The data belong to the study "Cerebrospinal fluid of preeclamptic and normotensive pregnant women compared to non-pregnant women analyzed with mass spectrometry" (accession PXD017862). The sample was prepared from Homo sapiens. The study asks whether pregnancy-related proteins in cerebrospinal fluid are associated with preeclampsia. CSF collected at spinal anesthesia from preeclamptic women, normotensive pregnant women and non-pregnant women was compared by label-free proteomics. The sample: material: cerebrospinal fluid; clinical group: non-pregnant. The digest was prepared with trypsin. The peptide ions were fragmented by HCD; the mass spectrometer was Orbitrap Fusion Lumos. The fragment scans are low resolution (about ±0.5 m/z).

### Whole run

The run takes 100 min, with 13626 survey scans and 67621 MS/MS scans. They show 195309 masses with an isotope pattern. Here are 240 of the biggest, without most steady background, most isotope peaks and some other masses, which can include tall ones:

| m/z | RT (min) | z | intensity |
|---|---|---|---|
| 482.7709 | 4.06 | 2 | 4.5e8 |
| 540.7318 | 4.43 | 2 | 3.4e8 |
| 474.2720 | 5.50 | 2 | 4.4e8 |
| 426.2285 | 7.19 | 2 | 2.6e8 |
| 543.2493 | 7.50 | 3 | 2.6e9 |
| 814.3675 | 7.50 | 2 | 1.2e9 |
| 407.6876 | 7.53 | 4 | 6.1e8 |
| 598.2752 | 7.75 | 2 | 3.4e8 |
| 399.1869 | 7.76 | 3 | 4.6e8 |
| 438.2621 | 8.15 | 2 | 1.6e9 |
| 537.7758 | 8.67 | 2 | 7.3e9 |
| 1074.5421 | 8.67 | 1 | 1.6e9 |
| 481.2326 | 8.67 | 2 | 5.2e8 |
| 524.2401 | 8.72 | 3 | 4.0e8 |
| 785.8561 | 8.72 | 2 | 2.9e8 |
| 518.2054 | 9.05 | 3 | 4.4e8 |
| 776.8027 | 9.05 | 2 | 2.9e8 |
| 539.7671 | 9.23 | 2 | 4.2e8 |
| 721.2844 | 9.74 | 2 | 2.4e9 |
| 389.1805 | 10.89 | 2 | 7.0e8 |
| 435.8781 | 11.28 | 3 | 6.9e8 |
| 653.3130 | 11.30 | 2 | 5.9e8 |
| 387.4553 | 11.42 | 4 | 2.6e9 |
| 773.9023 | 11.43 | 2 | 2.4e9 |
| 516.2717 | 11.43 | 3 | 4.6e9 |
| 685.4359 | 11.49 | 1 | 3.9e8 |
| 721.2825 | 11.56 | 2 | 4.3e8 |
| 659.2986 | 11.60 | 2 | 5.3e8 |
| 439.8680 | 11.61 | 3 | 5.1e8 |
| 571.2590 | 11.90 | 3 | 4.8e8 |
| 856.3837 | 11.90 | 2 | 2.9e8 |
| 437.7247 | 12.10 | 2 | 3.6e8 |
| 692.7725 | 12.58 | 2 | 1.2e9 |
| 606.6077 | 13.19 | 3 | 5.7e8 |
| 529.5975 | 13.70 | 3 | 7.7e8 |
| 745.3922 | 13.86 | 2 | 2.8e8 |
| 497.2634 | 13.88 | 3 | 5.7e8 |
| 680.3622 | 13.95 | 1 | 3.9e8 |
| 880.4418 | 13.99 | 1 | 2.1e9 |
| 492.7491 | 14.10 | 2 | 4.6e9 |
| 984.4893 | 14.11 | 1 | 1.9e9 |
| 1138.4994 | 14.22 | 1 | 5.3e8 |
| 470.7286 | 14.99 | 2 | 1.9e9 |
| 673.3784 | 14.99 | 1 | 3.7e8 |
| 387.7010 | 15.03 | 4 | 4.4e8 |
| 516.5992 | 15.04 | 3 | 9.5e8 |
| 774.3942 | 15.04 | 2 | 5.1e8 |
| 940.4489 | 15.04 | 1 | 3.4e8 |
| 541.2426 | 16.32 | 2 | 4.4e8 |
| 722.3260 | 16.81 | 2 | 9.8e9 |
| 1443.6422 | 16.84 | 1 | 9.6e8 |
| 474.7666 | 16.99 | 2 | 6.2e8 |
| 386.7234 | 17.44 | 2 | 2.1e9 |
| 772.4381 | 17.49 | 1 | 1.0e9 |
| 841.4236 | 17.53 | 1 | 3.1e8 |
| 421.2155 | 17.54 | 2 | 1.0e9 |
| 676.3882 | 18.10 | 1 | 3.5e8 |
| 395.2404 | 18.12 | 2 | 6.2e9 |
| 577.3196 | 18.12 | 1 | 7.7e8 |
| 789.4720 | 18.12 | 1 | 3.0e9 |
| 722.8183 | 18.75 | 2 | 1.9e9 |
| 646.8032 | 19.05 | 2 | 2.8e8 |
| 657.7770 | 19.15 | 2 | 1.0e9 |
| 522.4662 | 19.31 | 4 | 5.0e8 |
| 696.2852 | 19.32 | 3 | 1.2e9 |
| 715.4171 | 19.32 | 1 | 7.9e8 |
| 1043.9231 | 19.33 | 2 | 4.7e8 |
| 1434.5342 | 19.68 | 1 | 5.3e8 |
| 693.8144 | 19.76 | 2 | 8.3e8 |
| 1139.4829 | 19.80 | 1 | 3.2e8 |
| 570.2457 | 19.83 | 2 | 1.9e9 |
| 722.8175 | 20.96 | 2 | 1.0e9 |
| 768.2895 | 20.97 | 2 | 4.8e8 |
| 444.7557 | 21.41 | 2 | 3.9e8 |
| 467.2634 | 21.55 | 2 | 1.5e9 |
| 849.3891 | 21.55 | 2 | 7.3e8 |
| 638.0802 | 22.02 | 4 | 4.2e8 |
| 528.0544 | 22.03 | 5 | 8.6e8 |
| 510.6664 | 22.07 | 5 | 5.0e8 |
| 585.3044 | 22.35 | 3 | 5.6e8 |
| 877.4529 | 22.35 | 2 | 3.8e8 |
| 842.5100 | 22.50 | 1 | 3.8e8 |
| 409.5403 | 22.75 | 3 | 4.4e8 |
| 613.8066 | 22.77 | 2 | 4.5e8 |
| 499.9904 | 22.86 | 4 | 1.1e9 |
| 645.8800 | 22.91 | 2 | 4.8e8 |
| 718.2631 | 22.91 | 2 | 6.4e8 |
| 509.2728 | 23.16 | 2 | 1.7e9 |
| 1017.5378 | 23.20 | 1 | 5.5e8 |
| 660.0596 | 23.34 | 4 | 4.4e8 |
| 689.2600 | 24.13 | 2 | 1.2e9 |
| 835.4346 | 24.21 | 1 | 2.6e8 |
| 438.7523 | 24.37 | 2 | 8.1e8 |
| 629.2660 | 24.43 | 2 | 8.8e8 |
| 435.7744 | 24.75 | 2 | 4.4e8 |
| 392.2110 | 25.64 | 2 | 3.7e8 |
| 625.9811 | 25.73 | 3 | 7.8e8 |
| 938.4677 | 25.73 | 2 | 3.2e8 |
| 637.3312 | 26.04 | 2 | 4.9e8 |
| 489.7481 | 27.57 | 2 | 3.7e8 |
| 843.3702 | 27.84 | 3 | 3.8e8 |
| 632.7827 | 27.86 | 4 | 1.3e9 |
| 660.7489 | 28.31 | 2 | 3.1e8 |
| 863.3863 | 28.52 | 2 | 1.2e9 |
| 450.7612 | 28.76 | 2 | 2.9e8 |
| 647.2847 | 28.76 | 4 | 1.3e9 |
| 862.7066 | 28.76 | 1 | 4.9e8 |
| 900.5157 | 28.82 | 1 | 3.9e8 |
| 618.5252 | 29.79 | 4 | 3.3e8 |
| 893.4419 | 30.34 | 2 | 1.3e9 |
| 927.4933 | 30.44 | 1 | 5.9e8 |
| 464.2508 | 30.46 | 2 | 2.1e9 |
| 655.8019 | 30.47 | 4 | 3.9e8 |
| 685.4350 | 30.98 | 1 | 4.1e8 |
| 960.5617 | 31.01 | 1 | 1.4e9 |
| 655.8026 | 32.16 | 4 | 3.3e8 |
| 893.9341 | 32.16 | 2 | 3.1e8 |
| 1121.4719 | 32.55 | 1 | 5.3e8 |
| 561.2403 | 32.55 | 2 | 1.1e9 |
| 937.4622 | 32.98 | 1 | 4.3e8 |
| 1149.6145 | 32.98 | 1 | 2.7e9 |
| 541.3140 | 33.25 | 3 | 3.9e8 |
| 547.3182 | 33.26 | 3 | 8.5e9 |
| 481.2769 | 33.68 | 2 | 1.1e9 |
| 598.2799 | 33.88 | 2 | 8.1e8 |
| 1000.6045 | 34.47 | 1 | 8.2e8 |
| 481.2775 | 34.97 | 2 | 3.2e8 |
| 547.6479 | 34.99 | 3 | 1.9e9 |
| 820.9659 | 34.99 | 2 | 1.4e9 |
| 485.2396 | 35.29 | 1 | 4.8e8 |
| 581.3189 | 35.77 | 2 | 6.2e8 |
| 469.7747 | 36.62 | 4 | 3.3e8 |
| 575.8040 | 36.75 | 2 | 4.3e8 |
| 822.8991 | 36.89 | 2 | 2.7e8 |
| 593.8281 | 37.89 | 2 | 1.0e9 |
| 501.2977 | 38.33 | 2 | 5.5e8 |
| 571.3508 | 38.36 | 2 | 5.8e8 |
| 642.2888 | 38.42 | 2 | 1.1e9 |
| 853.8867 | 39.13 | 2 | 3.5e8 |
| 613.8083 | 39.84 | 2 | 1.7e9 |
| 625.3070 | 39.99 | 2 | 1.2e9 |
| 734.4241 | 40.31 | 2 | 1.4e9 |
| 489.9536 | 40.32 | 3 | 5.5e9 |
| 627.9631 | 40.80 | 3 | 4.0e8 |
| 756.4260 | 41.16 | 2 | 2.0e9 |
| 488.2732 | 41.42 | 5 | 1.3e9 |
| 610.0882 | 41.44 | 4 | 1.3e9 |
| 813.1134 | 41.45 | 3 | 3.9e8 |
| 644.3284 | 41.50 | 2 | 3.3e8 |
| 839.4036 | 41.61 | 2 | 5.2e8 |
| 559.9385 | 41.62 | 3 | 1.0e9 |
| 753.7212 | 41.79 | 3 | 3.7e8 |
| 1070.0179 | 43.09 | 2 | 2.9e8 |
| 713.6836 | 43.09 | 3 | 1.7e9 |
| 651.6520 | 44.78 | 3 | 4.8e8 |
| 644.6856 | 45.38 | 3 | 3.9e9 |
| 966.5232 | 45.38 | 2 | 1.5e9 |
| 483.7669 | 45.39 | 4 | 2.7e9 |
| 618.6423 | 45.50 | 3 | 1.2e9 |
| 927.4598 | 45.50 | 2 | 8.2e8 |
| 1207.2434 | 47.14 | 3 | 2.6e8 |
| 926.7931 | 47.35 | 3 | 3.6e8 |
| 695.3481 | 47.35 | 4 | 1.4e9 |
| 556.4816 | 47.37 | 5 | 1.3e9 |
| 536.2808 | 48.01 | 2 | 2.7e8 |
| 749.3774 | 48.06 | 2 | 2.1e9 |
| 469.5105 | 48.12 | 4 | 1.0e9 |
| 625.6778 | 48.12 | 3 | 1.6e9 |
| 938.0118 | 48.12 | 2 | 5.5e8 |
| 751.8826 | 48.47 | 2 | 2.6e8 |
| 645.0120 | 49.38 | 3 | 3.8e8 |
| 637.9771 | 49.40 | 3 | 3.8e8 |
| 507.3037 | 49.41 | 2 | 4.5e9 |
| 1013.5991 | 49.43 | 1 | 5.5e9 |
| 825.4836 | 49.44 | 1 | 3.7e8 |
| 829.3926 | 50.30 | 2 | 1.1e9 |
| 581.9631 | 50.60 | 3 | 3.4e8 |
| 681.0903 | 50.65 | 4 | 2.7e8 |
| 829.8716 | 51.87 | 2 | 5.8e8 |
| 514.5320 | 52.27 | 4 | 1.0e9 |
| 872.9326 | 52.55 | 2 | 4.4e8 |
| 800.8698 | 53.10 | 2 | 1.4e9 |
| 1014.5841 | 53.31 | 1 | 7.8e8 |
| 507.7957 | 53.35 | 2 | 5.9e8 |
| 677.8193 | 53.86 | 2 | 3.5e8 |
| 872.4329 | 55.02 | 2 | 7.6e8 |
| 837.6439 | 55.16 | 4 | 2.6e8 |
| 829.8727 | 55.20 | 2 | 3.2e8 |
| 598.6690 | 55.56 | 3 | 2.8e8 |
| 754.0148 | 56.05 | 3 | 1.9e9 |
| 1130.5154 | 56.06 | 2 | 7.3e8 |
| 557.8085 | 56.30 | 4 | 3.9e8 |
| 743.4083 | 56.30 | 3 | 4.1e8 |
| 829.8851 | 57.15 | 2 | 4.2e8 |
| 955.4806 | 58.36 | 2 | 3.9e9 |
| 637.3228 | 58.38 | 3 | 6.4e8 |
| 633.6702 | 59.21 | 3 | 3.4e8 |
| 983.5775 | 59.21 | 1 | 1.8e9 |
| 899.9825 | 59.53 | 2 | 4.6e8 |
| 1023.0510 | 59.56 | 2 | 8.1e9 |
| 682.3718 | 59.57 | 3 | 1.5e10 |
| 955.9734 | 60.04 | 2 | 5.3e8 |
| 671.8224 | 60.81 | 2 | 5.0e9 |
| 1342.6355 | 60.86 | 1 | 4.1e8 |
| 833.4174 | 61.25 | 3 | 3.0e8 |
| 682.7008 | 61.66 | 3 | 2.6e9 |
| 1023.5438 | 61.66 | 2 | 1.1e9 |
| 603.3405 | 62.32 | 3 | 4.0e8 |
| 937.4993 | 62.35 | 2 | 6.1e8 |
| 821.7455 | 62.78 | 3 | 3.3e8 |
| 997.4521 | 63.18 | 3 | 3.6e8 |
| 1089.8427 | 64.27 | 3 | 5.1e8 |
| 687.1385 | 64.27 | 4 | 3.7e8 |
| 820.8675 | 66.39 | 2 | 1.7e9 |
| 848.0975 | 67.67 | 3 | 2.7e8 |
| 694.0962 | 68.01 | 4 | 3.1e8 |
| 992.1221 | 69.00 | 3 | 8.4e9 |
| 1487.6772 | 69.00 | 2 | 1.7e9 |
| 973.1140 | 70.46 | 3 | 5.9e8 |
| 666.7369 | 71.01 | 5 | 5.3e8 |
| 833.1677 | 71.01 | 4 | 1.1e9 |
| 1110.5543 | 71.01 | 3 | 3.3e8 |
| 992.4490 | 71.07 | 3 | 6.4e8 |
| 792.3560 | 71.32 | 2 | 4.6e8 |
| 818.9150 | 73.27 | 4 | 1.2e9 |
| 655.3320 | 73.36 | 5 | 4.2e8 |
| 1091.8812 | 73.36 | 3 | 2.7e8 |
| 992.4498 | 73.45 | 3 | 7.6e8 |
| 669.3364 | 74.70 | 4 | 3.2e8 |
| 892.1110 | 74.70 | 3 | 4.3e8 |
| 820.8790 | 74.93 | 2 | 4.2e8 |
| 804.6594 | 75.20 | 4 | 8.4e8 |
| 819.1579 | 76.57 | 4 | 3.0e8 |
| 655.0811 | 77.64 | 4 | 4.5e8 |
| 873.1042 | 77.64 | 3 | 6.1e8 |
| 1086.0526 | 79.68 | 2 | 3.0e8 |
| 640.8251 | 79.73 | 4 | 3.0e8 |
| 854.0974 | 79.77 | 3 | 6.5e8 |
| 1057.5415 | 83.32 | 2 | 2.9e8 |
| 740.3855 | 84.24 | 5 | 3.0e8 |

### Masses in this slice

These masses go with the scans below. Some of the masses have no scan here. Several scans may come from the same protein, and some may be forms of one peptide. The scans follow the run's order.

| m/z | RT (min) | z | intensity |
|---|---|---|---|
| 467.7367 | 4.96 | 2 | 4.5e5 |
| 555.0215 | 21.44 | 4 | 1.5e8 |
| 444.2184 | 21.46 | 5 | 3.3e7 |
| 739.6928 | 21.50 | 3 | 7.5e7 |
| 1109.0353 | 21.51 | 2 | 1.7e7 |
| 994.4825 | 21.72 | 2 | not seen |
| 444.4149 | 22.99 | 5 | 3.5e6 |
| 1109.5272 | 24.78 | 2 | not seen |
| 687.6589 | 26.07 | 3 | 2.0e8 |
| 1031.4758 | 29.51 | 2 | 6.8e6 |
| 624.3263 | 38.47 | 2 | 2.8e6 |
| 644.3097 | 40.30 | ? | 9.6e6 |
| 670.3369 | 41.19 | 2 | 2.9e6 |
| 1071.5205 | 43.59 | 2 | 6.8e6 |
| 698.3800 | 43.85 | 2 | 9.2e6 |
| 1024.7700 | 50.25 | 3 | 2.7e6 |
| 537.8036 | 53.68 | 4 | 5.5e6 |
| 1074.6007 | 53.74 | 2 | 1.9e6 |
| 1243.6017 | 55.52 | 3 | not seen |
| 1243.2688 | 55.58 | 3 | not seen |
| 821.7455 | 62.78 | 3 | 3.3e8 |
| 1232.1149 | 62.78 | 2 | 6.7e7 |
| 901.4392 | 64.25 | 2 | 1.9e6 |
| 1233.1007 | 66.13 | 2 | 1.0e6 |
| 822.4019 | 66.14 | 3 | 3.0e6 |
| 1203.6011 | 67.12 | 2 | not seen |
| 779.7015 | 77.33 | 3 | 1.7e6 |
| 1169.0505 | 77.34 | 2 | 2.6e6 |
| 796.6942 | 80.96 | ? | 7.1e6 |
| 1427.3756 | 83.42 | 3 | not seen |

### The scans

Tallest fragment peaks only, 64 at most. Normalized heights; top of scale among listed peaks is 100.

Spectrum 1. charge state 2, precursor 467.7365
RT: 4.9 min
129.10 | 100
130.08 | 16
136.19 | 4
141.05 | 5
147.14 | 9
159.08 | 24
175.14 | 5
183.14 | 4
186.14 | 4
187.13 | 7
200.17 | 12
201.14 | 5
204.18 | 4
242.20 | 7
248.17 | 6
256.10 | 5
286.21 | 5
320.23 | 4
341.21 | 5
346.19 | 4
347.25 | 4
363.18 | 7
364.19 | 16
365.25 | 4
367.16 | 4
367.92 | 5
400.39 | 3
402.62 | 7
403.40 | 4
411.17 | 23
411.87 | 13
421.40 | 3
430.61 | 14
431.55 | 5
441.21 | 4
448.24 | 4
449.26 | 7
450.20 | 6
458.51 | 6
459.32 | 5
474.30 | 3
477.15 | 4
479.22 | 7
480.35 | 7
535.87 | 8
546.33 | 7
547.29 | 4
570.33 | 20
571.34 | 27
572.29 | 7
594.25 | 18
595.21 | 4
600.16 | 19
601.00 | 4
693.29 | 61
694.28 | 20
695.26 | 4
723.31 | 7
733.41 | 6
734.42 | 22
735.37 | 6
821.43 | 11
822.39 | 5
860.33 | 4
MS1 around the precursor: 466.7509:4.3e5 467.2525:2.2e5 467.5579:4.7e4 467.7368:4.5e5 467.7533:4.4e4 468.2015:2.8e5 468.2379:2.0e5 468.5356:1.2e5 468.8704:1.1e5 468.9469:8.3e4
Labelled peaks:
- y1, 147.14
- y2, 204.18
- y3, 364.19
- y4, 479.22
- y5, 594.25
- y6, 693.29
- y7, 821.43
- y7^2+, 411.17
- b2, 242.20
- b3, 341.21
- b5, 571.34
- y1-18, 129.10
- y2-18, 186.14
- y2-17, 187.13
- y3-18, 346.19
- y3 isotope, 365.25
- b5 isotope, 572.29
- y5 isotope, 595.21
- y6 isotope, 694.28
- y7 isotope, 822.39
Peptide call: IKVDDC[+57.0215]GK (very high)

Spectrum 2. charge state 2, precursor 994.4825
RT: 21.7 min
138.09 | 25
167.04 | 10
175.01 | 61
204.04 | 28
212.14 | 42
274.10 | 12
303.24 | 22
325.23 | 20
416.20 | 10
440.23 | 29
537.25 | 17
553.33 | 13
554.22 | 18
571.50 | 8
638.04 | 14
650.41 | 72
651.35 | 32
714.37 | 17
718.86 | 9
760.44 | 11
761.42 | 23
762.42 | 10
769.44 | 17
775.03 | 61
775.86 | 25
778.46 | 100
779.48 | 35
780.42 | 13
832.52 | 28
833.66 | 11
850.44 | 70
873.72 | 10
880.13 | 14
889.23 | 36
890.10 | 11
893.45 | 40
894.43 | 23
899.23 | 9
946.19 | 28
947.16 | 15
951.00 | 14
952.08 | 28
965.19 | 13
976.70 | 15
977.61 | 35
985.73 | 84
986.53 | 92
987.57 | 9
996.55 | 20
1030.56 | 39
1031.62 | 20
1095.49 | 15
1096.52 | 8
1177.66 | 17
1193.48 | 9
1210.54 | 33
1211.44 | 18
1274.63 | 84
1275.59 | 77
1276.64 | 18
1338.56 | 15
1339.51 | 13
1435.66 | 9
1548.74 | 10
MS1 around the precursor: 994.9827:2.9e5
Labelled peaks:
- y1, 175.01
- y2, 303.24
- y3, 416.20
- y4, 553.33
- y5, 650.41
- y6, 778.46
- y7, 893.45
- y8, 1030.56
- y9, 1177.66
- y10, 1274.63
- y10^2+, 638.04
- y12, 1548.74
- y12^2+, 775.03
- y13^2+, 832.52
- y14^2+, 889.23
- y15^2+, 946.19
- b2, 212.14
- b3, 325.23
- b4, 440.23
- b5, 554.22
- b6, 714.37
- b9, 1095.49
- b10, 1210.54
- b11, 1338.56
- b12, 1435.66
- y6-18, 760.44
- y6-17, 761.42
- y14-18^2+, 880.13
- b5-17, 537.25
- b10-17, 1193.48
- p-18^2+, 985.73
- y5 isotope, 651.35
- y6-17 isotope, 762.42
- y6 isotope, 779.48
- y7 isotope, 894.43
- y8 isotope, 1031.62
- b9 isotope, 1096.52
- b10 isotope, 1211.44
- y10 isotope, 1275.59
- b11 isotope, 1339.51
Peptide call: PNLDNC[+57.0215]PFHDQPHLKR (very high)

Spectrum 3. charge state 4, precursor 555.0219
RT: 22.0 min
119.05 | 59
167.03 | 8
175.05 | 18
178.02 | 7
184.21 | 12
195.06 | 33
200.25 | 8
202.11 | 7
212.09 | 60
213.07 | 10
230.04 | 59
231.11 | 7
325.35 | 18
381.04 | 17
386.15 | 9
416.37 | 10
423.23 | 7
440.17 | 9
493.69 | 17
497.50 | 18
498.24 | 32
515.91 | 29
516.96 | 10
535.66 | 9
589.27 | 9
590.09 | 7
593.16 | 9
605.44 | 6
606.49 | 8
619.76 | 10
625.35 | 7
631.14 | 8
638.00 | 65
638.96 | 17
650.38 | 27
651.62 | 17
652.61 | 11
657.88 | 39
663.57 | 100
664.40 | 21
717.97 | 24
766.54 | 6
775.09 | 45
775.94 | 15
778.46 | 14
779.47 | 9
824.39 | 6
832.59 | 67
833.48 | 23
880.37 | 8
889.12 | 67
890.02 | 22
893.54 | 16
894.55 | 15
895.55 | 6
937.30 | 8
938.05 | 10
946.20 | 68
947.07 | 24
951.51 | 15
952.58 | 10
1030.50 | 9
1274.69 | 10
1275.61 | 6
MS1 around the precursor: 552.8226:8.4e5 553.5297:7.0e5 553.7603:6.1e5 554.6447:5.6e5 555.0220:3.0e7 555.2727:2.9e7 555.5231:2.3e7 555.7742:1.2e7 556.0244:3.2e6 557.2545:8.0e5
Compared with scan 2, the neutral mass is about 229.11 Da heavier. The peaks in common include scan 2's y7, y8, y10, y10^2+, y12^2+, y13^2+, y14^2+ and y15^2+.
Labelled peaks:
- y1, 175.05
- y3, 416.37
- y5, 650.38
- y6, 778.46
- y7, 893.54
- y8, 1030.50
- y8^2+, 515.91
- y9^2+, 589.27
- y10, 1274.69
- y10^2+, 638.00
- y11^2+, 717.97
- y12^2+, 775.09
- y13^2+, 832.59
- y14^2+, 889.12
- y14^3+, 593.16
- y15^2+, 946.20
- y15^3+, 631.14
- y16^3+, 663.57
- b2, 230.04
- b2-18, 212.09
- b4-18, 423.23
- a2, 202.11
- y10 isotope, 1275.61
Peptide call: TQPNLDNC[+57.0215]PFHDQPHLKR (very high)

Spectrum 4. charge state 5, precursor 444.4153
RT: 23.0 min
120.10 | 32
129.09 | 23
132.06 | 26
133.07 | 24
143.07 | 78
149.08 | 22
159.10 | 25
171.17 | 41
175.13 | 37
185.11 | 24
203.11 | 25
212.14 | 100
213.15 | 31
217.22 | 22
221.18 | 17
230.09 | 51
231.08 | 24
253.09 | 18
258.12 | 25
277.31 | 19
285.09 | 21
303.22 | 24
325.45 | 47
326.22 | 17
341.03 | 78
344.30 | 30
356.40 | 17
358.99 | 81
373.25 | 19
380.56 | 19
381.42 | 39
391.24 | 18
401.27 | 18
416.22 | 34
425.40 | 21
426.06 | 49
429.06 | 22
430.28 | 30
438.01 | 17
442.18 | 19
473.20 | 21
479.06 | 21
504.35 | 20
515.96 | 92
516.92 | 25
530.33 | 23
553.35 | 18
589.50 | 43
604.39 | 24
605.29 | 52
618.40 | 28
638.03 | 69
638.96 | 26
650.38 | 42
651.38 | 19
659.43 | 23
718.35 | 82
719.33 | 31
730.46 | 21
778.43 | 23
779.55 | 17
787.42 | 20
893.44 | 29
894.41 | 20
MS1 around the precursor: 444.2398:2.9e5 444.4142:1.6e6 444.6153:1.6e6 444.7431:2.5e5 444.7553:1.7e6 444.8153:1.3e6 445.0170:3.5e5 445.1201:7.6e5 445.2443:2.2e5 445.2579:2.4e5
Labelled peaks:
- y1, 175.13
- y2, 303.22
- y3, 416.22
- y4, 553.35
- y4^2+, 277.31
- y5, 650.38
- y6, 778.43
- y7, 893.44
- y8^2+, 515.96
- y9^2+, 589.50
- y10^2+, 638.03
- y11^2+, 718.35
- b2, 230.09
- b4, 442.18
- immonium F, 120.10
- y5 isotope, 651.38
- y7 isotope, 894.41
Peptide call: TQPN[+0.9840]LDNC[+57.0215]PFHDQPHLKR (low) / TQPNLDNC[+57.0215]PFHDQ[+0.9840]PHLKR (very low) / TQPNLDN[+0.9840]C[+57.0215]PFHDQPHLKR (very low)
Localization is not certain.

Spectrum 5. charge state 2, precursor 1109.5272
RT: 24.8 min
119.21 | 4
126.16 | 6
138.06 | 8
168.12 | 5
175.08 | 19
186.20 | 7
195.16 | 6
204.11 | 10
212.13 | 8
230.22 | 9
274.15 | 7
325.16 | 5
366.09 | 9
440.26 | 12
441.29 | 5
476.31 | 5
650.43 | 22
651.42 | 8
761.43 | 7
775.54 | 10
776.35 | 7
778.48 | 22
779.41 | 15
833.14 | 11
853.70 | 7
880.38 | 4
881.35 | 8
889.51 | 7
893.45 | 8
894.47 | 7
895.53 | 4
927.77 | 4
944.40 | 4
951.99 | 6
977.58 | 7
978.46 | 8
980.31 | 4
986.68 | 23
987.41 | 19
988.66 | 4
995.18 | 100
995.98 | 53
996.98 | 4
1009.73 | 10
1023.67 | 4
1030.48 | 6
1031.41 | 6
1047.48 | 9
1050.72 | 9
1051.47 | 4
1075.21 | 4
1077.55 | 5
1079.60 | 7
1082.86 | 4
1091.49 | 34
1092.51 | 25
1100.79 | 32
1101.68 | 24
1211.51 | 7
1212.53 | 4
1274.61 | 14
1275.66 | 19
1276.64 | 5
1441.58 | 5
Against scan 3, this peptide measures about 0.98 Da heavier. The peaks in common include that scan's y1, y5, y6, y7, y8, y10, y12^2+ and y14^2+.
Labelled peaks:
- y1, 175.08
- y5, 650.43
- y6, 778.48
- y7, 893.45
- y8, 1030.48
- y10, 1274.61
- y12^2+, 775.54
- y13^2+, 833.14
- y14^2+, 889.51
- y16^2+, 995.18
- b2, 230.22
- b8, 944.40
- y6-17, 761.43
- y14-18^2+, 880.38
- b2-18, 212.13
- p-18^2+, 1100.79
Peptide call: TQPNLDN[+0.9840]C[+57.0215]PFHDQPHLKR (moderate) / TQPNLDNC[+57.0215]PFHDQ[+0.9840]PHLKR (very low)
Localization is not certain.

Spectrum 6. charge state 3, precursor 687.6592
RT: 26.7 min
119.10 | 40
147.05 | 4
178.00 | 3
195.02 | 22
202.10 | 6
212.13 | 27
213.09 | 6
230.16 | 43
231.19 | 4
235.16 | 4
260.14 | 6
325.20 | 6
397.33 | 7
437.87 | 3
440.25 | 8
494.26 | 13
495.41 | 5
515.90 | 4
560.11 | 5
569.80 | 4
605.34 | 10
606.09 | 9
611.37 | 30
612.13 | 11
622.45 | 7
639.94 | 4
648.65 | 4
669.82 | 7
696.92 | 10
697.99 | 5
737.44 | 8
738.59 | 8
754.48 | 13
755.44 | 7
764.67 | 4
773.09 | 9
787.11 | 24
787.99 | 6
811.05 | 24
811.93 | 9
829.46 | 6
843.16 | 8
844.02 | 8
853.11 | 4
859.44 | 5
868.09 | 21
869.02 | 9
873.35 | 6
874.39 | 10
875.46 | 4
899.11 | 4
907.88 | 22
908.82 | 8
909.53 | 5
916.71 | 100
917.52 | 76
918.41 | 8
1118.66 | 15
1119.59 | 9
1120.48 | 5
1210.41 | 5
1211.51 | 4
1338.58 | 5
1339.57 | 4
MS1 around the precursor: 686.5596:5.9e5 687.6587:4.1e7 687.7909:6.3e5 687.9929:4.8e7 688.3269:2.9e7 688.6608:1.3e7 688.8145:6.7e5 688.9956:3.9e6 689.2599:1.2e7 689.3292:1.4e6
Compared with scan 3, this peptide measures about 156.10 Da lighter. Shared peaks include scan 3's b2. Moved by the same mass: that scan's y3 to 260.14 (y2 here), y5 to 494.26 (y4 here), y6 to 622.45 (y5 here), y7 to 737.44 (y6 here), y8 to 874.39 (y7 here).
Labelled peaks:
- y1, 147.05
- y2, 260.14
- y3, 397.33
- y4, 494.26
- y5, 622.45
- y6, 737.44
- y7, 874.39
- y7^2+, 437.87
- y9, 1118.66
- y9^2+, 560.11
- y10^2+, 639.94
- y11^2+, 696.92
- y12^2+, 754.48
- y13^2+, 811.05
- y14^2+, 868.09
- y15^2+, 916.71
- y15^3+, 611.37
- b2, 230.16
- b2-18, 212.13
- a2, 202.10
- y5-17 or y15-18^3+, 605.34
- y15-17^2+ or y15-18^2+, 907.88
- y4 isotope, 495.41
- y7 isotope, 875.46
- y9 isotope, 1119.59
Peptide call: TQPNLDNC[+57.0215]PFHDQPHLK (very high)

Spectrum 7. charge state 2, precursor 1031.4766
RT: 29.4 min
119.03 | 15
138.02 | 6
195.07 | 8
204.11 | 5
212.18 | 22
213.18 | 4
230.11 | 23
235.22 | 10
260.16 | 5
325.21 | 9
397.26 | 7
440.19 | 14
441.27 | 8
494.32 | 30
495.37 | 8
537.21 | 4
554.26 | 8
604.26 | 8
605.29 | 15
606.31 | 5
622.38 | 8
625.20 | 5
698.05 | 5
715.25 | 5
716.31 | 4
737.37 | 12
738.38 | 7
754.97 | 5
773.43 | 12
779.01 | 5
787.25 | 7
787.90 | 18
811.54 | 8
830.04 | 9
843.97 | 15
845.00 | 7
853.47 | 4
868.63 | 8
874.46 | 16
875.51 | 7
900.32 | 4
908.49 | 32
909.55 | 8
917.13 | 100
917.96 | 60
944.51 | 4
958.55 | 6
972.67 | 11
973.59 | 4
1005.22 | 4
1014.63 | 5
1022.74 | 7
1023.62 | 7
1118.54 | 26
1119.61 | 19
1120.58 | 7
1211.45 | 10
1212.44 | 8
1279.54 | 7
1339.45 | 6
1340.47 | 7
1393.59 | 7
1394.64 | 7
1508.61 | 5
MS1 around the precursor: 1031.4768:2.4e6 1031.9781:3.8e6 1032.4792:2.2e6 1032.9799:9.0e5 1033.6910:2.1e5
Compared with scan 6, the neutral mass is about 0.98 Da heavier. Recurring here: that scan's y4, y5, y6, y7, y9, y12^2+, y13^2+ and y15^2+.
Labelled peaks:
- y2, 260.16
- y3, 397.26
- y4, 494.32
- y5, 622.38
- y6, 737.37
- y7, 874.46
- y9, 1118.54
- y11, 1393.59
- y12, 1508.61
- y12^2+, 754.97
- y13^2+, 811.54
- y14^2+, 868.63
- y15^2+, 917.13
- b2, 230.11
- b5, 554.26
- b8, 944.51
- y5-18, 604.26
- y5-17, 605.29
- b2-18, 212.18
- b5-17, 537.21
- y4 isotope, 495.37
- y5-17 isotope, 606.31
- y6 isotope, 738.38
- y7 isotope, 875.51
- y9 isotope, 1119.61
- y11 isotope, 1394.64
Peptide call: TQPNLDN[+0.9840]C[+57.0215]PFHDQPHLK (low) / TQPNLDNC[+57.0215]PFHDQ[+0.9840]PHLK (very low)
Localization is not certain.

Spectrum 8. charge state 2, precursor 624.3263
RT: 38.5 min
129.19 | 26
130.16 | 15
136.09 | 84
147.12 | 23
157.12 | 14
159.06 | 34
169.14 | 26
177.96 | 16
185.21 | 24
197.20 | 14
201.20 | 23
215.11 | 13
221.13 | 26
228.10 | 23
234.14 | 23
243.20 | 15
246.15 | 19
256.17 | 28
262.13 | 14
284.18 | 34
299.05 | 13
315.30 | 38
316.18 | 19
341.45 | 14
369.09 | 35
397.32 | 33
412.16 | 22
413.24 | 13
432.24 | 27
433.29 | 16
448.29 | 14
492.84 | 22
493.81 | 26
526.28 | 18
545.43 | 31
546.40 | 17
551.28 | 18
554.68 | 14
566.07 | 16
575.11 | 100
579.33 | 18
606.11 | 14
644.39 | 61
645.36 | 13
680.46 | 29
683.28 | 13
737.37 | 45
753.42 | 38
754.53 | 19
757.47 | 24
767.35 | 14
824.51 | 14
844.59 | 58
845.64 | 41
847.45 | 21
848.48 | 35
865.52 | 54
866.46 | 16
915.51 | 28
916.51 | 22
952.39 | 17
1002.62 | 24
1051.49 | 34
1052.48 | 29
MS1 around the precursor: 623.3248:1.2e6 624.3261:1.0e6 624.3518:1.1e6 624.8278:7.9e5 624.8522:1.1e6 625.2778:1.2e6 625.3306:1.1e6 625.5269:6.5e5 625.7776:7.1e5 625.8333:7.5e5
Labelled peaks:
- y1, 147.12
- y2, 234.14
- y4, 448.29
- y5, 579.33
- y6, 680.46
- y7, 737.37
- y7^2+, 369.09
- y8, 865.52
- y9, 1051.49
- y9^2+, 526.28
- y10^2+, 575.11
- b2, 197.20
- y1-18, 129.19
- y8-18, 847.45
- b5-17, 551.28
- a2, 169.14
- immonium W, 159.06
- y8 isotope, 866.46
Peptide call: VPWQGTMTLSK (very high)

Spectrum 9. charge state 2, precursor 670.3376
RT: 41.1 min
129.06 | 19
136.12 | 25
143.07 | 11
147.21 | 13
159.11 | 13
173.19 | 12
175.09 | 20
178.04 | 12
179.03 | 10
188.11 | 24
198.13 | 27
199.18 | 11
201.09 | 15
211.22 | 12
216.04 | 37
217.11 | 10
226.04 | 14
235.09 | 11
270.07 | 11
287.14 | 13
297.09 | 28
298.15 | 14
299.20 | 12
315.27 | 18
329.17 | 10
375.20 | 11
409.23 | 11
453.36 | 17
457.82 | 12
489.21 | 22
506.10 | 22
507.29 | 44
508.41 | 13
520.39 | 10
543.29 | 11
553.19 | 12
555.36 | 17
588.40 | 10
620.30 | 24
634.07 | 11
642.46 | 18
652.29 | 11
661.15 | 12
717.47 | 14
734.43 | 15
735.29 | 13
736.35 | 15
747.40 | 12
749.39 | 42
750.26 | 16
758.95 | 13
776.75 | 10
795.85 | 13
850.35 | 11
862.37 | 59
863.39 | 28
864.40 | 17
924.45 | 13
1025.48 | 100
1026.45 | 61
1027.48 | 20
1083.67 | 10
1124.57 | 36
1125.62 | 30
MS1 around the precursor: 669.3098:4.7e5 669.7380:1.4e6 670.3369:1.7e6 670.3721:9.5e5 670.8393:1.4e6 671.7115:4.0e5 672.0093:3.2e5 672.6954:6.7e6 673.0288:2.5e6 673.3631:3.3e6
Labelled peaks:
- y1, 175.09
- y3, 375.20
- y4, 489.21
- y5, 620.30
- y6, 749.39
- y7, 862.37
- y8, 1025.48
- y9, 1124.57
- b2, 216.04
- b3, 315.27
- y2-18, 270.07
- b2-18, 198.13
- b3-18, 297.09
- a2, 188.11
- a3, 287.14
- immonium Y, 136.12
- y6 isotope, 750.26
- y7 isotope, 863.39
- y8 isotope, 1026.45
- y9 isotope, 1125.62
Peptide call: NTVYLQ[+0.9840]MNSLR (very high)

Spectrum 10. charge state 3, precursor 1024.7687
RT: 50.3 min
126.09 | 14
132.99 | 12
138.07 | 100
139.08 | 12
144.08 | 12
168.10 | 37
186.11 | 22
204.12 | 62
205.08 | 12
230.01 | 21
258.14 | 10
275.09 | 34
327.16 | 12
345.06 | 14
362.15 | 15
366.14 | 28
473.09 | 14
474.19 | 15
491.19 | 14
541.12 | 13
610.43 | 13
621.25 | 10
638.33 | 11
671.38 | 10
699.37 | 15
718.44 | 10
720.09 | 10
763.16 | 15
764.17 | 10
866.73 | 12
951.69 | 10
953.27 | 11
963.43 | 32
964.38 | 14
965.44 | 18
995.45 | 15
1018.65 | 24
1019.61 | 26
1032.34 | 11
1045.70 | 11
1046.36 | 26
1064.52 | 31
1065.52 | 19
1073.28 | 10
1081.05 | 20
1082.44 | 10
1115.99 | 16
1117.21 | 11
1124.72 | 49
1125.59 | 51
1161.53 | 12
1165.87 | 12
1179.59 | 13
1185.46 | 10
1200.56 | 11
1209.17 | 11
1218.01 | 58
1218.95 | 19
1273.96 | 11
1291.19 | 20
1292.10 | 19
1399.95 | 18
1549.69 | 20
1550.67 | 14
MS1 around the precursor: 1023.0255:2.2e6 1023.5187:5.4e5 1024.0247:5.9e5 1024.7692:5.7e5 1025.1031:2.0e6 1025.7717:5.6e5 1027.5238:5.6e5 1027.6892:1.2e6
Labelled peaks:
- y8, 963.43
- y9, 1064.52
- y10, 1179.59
- y14, 1549.69
- y18^2+, 951.69
- y20^2+, 1045.70
- y21^2+, 1081.05
- y22^2+, 1124.72
- y23^2+, 1218.01
- y24^2+, 1291.19
- b2, 275.09
- b2^2+, 138.07
- b3, 362.15
- b4, 491.19
- b5, 638.33
- y10-18, 1161.53
- b2-17, 258.14
- b3-17, 345.06
- b4-17, 474.19
- b5-17, 621.25
- a1, 132.99
- p-18^3+, 1018.65
- y9 isotope, 1065.52
- y14 isotope, 1550.67
Peptide call: C[+57.0215]NSEFWSATSGSHAPASDDTPEFC[+57.0215]AALR isolated at M+1 (high)

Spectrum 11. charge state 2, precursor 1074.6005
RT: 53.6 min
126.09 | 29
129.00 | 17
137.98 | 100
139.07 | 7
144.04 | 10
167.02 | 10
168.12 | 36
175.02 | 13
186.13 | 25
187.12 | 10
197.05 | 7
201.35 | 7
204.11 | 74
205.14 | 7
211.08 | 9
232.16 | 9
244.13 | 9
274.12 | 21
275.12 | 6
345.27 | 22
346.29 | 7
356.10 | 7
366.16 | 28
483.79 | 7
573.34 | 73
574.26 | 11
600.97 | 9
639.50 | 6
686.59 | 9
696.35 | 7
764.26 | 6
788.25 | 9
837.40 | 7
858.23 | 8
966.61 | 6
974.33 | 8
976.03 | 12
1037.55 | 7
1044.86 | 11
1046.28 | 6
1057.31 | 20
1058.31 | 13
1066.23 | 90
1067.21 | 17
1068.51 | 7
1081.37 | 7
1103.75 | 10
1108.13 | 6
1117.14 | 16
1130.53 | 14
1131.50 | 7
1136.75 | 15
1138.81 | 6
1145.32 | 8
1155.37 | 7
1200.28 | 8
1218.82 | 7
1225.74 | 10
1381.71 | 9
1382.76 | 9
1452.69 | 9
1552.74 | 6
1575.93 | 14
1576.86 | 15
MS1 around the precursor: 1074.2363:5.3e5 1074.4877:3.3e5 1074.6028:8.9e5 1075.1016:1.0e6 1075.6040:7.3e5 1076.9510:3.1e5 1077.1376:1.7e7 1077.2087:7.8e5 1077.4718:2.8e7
Labelled peaks:
- y1, 175.02
- y2, 232.16
- y3, 345.27
- y5, 573.34
- y10, 1225.74
- y12, 1381.71
- y13, 1452.69
- b6, 696.35
- b10, 1037.55
- b11^2+, 600.97
- b14, 1575.93
- b2-17, 211.08
- y5 isotope, 574.26
- y12 isotope, 1382.76
- b14 isotope, 1576.86
Peptide call: ARKQIVAGVNYFLDVELGR (very high)

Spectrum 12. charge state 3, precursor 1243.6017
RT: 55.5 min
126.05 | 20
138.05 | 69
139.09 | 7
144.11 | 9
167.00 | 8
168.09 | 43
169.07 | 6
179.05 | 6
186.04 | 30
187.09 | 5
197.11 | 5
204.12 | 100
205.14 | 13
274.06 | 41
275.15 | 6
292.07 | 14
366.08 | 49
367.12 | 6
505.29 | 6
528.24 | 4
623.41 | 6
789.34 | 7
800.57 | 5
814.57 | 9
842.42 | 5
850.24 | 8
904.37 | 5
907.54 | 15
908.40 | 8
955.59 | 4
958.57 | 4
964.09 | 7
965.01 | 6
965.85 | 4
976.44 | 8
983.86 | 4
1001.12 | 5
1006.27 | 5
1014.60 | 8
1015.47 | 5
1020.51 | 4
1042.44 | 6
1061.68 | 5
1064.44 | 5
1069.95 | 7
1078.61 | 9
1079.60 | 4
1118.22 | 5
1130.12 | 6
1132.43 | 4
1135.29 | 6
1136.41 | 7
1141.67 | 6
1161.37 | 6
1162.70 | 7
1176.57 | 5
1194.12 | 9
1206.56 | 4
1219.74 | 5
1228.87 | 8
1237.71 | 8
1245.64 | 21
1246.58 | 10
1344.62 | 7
Labelled peaks:
- y2, 204.12
- y4, 505.29
- y6, 789.34
- y7, 904.37
- y11, 1344.62
- b9, 1132.43
- b14^2+, 814.57
- b16^2+, 907.54
- b17^2+, 964.09
- b19^2+, 1078.61
- b20^2+, 1135.29
- y2-18, 186.04
- y10 or b10, 1245.64
- p-18^3+, 1237.71
Peptide call: ILKDHNC[+57.0215]HNLPEGVADLTQIDVNVQDHFWDGK isolated at M+1 (low) / ILKDHNC[+57.0215]HNLPEGVADLTQIDVN[+0.9840]VQDHFWDGK (very low) / ILKDHNC[+57.0215]HNLPEGVADLTQIDVNVQ[+0.9840]DHFWDGK (very low)
The extra dalton could be deamidation or an isotope peak.

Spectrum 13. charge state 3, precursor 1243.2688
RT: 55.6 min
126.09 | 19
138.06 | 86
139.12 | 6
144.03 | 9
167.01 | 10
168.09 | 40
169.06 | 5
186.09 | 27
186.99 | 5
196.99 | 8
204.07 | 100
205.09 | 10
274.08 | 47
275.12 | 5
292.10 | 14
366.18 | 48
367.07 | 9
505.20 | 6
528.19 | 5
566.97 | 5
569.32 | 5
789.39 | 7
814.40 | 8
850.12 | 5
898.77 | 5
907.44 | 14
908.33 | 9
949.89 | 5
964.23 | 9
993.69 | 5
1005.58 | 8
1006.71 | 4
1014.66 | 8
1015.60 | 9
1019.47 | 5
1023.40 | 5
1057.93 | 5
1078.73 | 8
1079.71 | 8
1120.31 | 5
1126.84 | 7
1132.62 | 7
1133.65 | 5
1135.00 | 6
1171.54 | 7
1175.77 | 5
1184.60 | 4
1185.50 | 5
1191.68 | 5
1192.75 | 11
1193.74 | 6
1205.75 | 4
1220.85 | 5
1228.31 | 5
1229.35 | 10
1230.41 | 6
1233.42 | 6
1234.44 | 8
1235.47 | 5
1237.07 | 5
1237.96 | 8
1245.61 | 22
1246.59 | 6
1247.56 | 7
Labelled peaks:
- y2, 204.07
- y4, 505.20
- y6, 789.39
- y17^2+, 1015.60
- b9, 1132.62
- b14^2+, 814.40
- b15^2+, 850.12
- b16^2+, 907.44
- b17^2+, 964.23
- b19^2+, 1078.73
- b20^2+, 1135.00
- b21^2+, 1192.75
- y2-18, 186.09
- y10 or b10, 1245.61
- b9 isotope, 1133.65
Peptide call: ILKDHNC[+57.0215]HNLPEGVADLTQIDVNVQDHFWDGK (high)

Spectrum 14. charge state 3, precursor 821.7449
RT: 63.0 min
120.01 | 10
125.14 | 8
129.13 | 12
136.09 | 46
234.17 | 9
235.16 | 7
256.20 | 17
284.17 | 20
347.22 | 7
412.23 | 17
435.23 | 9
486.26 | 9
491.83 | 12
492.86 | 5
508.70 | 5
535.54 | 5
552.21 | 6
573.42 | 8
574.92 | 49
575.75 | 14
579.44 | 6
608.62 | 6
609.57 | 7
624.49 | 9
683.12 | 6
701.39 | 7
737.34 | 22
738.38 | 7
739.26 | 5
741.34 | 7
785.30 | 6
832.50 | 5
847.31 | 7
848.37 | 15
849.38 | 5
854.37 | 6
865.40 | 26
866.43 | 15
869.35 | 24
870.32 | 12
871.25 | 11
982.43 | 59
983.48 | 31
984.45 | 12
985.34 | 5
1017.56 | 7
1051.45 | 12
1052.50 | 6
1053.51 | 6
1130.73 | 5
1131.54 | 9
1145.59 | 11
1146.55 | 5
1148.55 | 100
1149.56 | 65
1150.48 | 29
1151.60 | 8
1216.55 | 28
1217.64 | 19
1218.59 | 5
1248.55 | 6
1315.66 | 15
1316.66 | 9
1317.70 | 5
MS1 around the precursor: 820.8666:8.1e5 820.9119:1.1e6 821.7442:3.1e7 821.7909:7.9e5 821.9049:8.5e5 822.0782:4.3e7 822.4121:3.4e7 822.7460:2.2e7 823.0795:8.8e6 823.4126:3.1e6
Relative to scan 8, this peptide measures about 1215.57 Da heavier. Shared peaks include scan 8's y2, y7, y8, y9 and y10^2+.
Labelled peaks:
- y2, 234.17
- y7, 737.34
- y8, 865.40
- y9, 1051.45
- y10, 1148.55
- y10^2+, 574.92
- y11^2+, 624.49
- b7, 869.35
- b7^2+, 435.23
- b8, 982.43
- b8^2+, 491.83
- b9, 1145.59
- b9^2+, 573.42
- b10, 1216.55
- b10^2+, 608.62
- b11, 1315.66
- y1-18, 129.13
- y8-18, 847.31
- y8-17, 848.37
- y10-17, 1131.54
- immonium F, 120.01
- immonium Y, 136.09
- y7 isotope, 738.38
- y8-17 isotope, 849.38
- y8 isotope, 866.43
- b7 isotope, 870.32
- b8 isotope, 983.48
- y9 isotope, 1052.50
- b9 isotope, 1146.55
- y10 isotope, 1149.56
- b10 isotope, 1217.64
- b11 isotope, 1316.66
Peptide call: KAFC[+57.0215]SFQIYAVPWQGTMTLSK (very high)

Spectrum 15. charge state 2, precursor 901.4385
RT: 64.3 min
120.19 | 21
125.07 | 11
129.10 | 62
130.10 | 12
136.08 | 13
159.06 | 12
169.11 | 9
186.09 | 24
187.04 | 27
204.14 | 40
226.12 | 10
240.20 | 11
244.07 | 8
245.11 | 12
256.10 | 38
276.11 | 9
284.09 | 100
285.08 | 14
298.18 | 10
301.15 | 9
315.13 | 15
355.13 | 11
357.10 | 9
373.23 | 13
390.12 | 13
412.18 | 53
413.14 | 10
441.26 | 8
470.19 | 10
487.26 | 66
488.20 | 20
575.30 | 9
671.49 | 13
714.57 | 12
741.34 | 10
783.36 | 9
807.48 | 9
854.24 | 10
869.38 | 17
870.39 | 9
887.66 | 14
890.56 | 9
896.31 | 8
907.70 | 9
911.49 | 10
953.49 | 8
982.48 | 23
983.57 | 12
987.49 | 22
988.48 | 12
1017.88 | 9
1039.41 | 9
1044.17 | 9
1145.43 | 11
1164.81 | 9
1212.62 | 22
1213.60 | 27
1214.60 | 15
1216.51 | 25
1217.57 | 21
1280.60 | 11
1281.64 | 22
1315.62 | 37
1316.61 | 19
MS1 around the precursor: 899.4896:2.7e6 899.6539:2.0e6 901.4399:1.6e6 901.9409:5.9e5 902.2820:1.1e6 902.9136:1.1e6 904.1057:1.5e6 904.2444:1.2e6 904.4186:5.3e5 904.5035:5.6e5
Relative to scan 14, this peptide measures about 661.35 Da lighter. Recurring here: scan 14's b7, b8, b9, b10 and b11. Moved by the same mass: scan 14's y8 to 204.14 (y2 here), y9 to 390.12 (y3 here), y10 to 487.26 (y4 here).
Labelled peaks:
- y2, 204.14
- y3, 390.12
- y4, 487.26
- b6, 741.34
- b7, 869.38
- b8, 982.48
- b9, 1145.43
- b10, 1216.51
- b11, 1315.62
- y2-18, 186.09
- y2-17, 187.04
- y4-17, 470.19
- immonium F, 120.19
- immonium Y, 136.08
- immonium W, 159.06
- y4 isotope, 488.20
- b7 isotope, 870.39
- b8 isotope, 983.57
- b10 isotope, 1217.57
- b11 isotope, 1316.61
Peptide call: KAFC[+57.0215]SFQIYAVPWQG (very high)

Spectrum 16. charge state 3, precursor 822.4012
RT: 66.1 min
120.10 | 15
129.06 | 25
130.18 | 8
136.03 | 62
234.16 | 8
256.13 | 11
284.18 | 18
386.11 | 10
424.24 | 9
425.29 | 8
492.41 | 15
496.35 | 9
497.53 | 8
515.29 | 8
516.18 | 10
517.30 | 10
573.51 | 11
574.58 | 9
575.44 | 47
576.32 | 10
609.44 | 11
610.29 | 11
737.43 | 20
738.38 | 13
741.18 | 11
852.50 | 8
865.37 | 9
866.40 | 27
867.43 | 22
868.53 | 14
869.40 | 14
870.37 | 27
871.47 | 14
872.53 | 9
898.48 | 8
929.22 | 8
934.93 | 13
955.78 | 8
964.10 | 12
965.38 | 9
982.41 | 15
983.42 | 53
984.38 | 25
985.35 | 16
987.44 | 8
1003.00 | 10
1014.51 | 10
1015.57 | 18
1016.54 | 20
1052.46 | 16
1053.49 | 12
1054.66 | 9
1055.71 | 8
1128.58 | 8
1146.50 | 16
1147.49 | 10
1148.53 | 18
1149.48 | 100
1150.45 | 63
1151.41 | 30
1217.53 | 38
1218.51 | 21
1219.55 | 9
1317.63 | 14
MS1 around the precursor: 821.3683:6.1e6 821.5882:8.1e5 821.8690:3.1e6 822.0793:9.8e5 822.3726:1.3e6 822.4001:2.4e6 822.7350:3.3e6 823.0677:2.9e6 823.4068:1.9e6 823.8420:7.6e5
Relative to scan 8, this peptide measures about 1217.54 Da heavier. Shared peaks include scan 8's y2, y7 and y10^2+.
Labelled peaks:
- y2, 234.16
- y7, 737.43
- y8, 866.40
- y9, 1052.46
- y10, 1149.48
- y10^2+, 575.44
- b7, 870.37
- b8, 983.42
- b8^2+, 492.41
- b9, 1146.50
- b10, 1217.53
- b10^2+, 609.44
- b14^2+, 865.37
- y1-18, 129.06
- b8-18, 965.38
- b9-18, 1128.58
- b16-18^2+, 934.93
- immonium F, 120.10
- immonium Y, 136.03
- b7 isotope, 871.47
- b8 isotope, 984.38
- y9 isotope, 1053.49
- b9 isotope, 1147.49
- y10 isotope, 1150.45
- b10 isotope, 1218.51
Peptide call: KAFC[+57.0215]SFQ[+0.9840]IYAVPWQ[+0.9840]GTMTLSK (high)

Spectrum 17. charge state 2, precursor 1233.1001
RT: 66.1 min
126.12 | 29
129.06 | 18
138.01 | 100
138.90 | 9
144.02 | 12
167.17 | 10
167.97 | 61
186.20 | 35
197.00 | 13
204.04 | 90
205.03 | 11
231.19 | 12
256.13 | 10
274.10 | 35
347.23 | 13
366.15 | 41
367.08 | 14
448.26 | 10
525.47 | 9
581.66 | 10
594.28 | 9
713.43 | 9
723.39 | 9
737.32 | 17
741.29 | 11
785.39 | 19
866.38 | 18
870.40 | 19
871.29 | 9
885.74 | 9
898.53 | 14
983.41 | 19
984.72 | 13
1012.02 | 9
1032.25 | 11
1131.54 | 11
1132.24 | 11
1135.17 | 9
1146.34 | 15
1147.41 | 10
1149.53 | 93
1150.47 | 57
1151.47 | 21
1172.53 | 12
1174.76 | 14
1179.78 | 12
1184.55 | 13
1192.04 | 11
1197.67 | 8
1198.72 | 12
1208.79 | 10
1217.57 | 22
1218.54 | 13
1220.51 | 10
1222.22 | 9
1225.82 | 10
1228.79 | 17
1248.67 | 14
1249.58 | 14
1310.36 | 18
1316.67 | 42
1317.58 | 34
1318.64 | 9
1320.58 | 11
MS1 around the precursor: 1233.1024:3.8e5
The same neutral mass as scan 16, at another charge and at about the same time. The peaks in common include that scan's b7, b8, b10, y7, y8 and y10.
Labelled peaks:
- y4, 448.26
- y7, 737.32
- y8, 866.38
- y10, 1149.53
- y11, 1248.67
- b5, 594.28
- b6, 741.29
- b7, 870.40
- b8, 983.41
- b10, 1217.57
- b11, 1316.67
- y1-18, 129.06
- y10-18, 1131.54
- b6-18, 723.39
- y3 or b3, 347.23
- b7 isotope, 871.29
- y10 isotope, 1150.47
- b10 isotope, 1218.54
- y11 isotope, 1249.58
- b11 isotope, 1317.58
Peptide call: KAFC[+57.0215]SFQ[+0.9840]IYAVPWQ[+0.9840]GTMTLSK (very high)

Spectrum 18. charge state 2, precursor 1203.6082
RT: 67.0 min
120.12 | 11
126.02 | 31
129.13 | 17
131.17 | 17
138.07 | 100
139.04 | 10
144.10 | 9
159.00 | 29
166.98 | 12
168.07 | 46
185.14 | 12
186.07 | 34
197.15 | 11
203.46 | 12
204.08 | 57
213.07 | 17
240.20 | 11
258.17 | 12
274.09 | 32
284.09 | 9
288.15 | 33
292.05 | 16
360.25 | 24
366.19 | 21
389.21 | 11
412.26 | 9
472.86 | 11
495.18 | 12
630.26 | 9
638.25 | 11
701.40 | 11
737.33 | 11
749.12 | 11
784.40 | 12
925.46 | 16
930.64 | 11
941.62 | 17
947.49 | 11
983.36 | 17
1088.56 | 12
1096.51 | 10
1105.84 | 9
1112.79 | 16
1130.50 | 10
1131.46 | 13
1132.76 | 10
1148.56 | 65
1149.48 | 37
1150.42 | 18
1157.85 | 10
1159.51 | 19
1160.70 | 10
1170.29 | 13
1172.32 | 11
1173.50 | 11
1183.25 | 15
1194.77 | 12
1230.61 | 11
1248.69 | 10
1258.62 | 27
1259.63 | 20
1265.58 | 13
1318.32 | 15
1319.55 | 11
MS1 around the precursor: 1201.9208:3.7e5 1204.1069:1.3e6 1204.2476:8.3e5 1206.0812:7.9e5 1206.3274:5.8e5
Compared with scan 14, the neutral mass is about 57.01 Da lighter. Shared peaks include that scan's y7 and y10. Shifted by that mass: scan 14's b8 to 925.46, b9 to 1088.56, b10 to 1159.51, b11 to 1258.62.
Labelled peaks:
- y7, 737.33
- y10, 1148.56
- b8, 925.46
- b9, 1088.56
- b10, 1159.51
- b11, 1258.62
- y1-18, 129.13
- a7, 784.40
- y11-17 or a11, 1230.61
- p-18^2+, 1194.77
- immonium F, 120.12
- immonium W, 159.00
- y10 isotope, 1149.48
- b10 isotope, 1160.70
- b11 isotope, 1259.63
Peptide call: KAFCSFQIYAVPWQGTMTLSK (low)

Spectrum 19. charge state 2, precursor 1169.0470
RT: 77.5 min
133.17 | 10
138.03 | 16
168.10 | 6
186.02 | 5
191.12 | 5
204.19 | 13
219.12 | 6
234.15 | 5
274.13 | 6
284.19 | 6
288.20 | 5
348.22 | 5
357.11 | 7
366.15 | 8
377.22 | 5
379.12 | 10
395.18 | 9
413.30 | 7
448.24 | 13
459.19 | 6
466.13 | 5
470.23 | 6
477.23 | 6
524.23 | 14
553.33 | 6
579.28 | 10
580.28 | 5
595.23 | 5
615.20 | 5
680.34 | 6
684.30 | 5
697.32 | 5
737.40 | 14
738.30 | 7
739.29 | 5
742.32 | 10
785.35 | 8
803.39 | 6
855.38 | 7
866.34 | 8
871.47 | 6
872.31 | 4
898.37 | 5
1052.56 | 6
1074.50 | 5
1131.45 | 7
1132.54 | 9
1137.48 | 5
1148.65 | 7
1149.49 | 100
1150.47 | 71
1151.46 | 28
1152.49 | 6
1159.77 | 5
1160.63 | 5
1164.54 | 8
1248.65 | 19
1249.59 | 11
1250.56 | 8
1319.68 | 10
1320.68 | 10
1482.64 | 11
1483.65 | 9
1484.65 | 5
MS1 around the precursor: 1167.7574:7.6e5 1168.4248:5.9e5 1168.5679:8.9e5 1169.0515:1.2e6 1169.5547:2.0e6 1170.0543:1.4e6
Relative to scan 16, this peptide measures about 128.10 Da lighter. Recurring here: that scan's y2, y7, y8, y9 and y10. Shifted by that mass: scan 16's b7 to 742.32 (b6 here), b8 to 855.38 (b7 here).
Labelled peaks:
- y2, 234.15
- y4, 448.24
- y5, 579.28
- y6, 680.34
- y7, 737.40
- y8, 866.34
- y9, 1052.56
- y10, 1149.49
- y11, 1248.65
- y12, 1319.68
- y13, 1482.64
- b2, 219.12
- b3, 379.12
- b4, 466.13
- b6, 742.32
- b7, 855.38
- y10-18, 1131.45
- y10-17, 1132.54
- b5-18, 595.23
- a2, 191.12
- y5 isotope, 580.28
- y7 isotope, 738.30
- y10 isotope, 1150.47
- y11 isotope, 1249.59
- y12 isotope, 1320.68
- y13 isotope, 1483.65
Peptide call: AFC[+57.0215]SFQ[+0.9840]IYAVPWQ[+0.9840]GTMTLSK (high)

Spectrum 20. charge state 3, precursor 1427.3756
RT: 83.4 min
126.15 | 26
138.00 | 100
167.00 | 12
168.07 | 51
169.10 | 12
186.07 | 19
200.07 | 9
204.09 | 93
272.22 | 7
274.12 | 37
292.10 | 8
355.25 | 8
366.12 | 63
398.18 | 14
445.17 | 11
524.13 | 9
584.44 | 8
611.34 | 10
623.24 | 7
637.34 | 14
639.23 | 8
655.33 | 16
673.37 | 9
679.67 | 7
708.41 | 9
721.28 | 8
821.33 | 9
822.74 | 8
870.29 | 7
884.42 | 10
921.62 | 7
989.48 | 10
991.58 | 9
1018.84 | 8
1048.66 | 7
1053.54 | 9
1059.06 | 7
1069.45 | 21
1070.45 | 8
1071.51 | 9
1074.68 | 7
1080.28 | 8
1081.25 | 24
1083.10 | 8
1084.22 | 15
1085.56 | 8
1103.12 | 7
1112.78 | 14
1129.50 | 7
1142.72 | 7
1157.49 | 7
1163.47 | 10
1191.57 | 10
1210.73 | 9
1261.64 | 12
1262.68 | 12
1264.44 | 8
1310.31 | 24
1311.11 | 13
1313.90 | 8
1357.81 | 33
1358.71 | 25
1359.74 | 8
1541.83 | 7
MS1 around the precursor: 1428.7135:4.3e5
Labelled peaks:
- y4, 524.13
- y5, 637.34
- y6, 708.41
- y7, 821.33
- y9, 1048.66
- y10, 1163.47
- y12, 1357.81
- y12^2+, 679.67
- y14, 1541.83
- y23^2+, 1261.64
- y24^2+, 1310.31
- b2, 200.07
- b7, 673.37
- b9, 884.42
- b11^2+, 584.44
- b24^2+, 1313.90
- b7-18, 655.33
- b10-17, 1053.54
- y17^2+ or y27-18^3+, 989.48
- y12 isotope, 1358.71
Peptide call: AQGTLTTPNWPESDYPPGISCSWHIIAPPDQVIALTFEK (high)

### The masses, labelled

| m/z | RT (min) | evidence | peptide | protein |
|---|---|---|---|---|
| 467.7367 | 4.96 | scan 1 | IKVDDC[+57.0215]GK | FRRS1L |
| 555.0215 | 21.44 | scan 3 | TQPNLDNC[+57.0215]PFHDQPHLKR | CST3 |
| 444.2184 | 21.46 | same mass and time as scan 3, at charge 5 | TQPNLDNC[+57.0215]PFHDQPHLKR | CST3 |
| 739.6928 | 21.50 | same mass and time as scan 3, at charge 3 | TQPNLDNC[+57.0215]PFHDQPHLKR | CST3 |
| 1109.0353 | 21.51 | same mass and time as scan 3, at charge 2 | TQPNLDNC[+57.0215]PFHDQPHLKR | CST3 |
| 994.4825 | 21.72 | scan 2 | PNLDNC[+57.0215]PFHDQPHLKR | CST3 |
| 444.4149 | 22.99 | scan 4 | TQPN[+0.9840]LDNC[+57.0215]PFHDQPHLKR (site uncertain) | CST3 |
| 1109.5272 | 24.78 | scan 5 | TQPNLDN[+0.9840]C[+57.0215]PFHDQPHLKR (site uncertain) | CST3 |
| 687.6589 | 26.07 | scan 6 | TQPNLDNC[+57.0215]PFHDQPHLK | CST3 |
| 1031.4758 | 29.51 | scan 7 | TQPNLDN[+0.9840]C[+57.0215]PFHDQPHLK (uncertain) | CST3, if the peptide is right |
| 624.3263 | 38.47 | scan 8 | VPWQGTMTLSK | CST3 |
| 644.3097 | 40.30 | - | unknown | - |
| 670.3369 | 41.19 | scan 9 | NTVYLQ[+0.9840]MNSLR | Immunoglobulin alpha-2 heavy chain (P0DOX2) |
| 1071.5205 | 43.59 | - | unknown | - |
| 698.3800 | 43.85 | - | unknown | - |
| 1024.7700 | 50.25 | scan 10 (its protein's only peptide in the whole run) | C[+57.0215]NSEFWSATSGSHAPASDDTPEFC[+57.0215]AALR isolated at M+1 | RGMA (rests on one peptide) |
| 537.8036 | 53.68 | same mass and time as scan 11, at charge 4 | ARKQIVAGVNYFLDVELGR | CST3 |
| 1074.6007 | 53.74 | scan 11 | ARKQIVAGVNYFLDVELGR | CST3 |
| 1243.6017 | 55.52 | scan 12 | ILKDHNC[+57.0215]HNLPEGVADLTQIDVNVQDHFWDGK isolated at M+1 (uncertain) | SCRG1 |
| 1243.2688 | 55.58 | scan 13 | ILKDHNC[+57.0215]HNLPEGVADLTQIDVNVQDHFWDGK | SCRG1 |
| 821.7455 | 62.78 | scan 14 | KAFC[+57.0215]SFQIYAVPWQGTMTLSK | CST3 |
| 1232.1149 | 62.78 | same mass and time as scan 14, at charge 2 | KAFC[+57.0215]SFQIYAVPWQGTMTLSK | CST3 |
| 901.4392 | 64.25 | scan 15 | KAFC[+57.0215]SFQIYAVPWQG | CST3 |
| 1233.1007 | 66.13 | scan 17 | KAFC[+57.0215]SFQ[+0.9840]IYAVPWQ[+0.9840]GTMTLSK | CST3 |
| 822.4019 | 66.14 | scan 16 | KAFC[+57.0215]SFQ[+0.9840]IYAVPWQ[+0.9840]GTMTLSK | CST3 |
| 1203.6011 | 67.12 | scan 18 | KAFCSFQIYAVPWQGTMTLSK (uncertain) | CST3, if the peptide is right |
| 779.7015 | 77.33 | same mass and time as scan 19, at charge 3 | AFC[+57.0215]SFQ[+0.9840]IYAVPWQ[+0.9840]GTMTLSK | CST3 |
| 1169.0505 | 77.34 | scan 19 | AFC[+57.0215]SFQ[+0.9840]IYAVPWQ[+0.9840]GTMTLSK | CST3 |
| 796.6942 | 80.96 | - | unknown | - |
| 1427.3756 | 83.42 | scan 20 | AQGTLTTPNWPESDYPPGISCSWHIIAPPDQVIALTFEK | PCOLCE |

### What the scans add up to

- Scans 2, 3, 4, 5, 6, 8, 11, 14, 15, 16, 17 and 19: 8 peptides of Cystatin-C (CST3, P01034). These scans cover residues 78-96 and 102-140 of its 146 residues. Scans 7 and 18 may belong here too.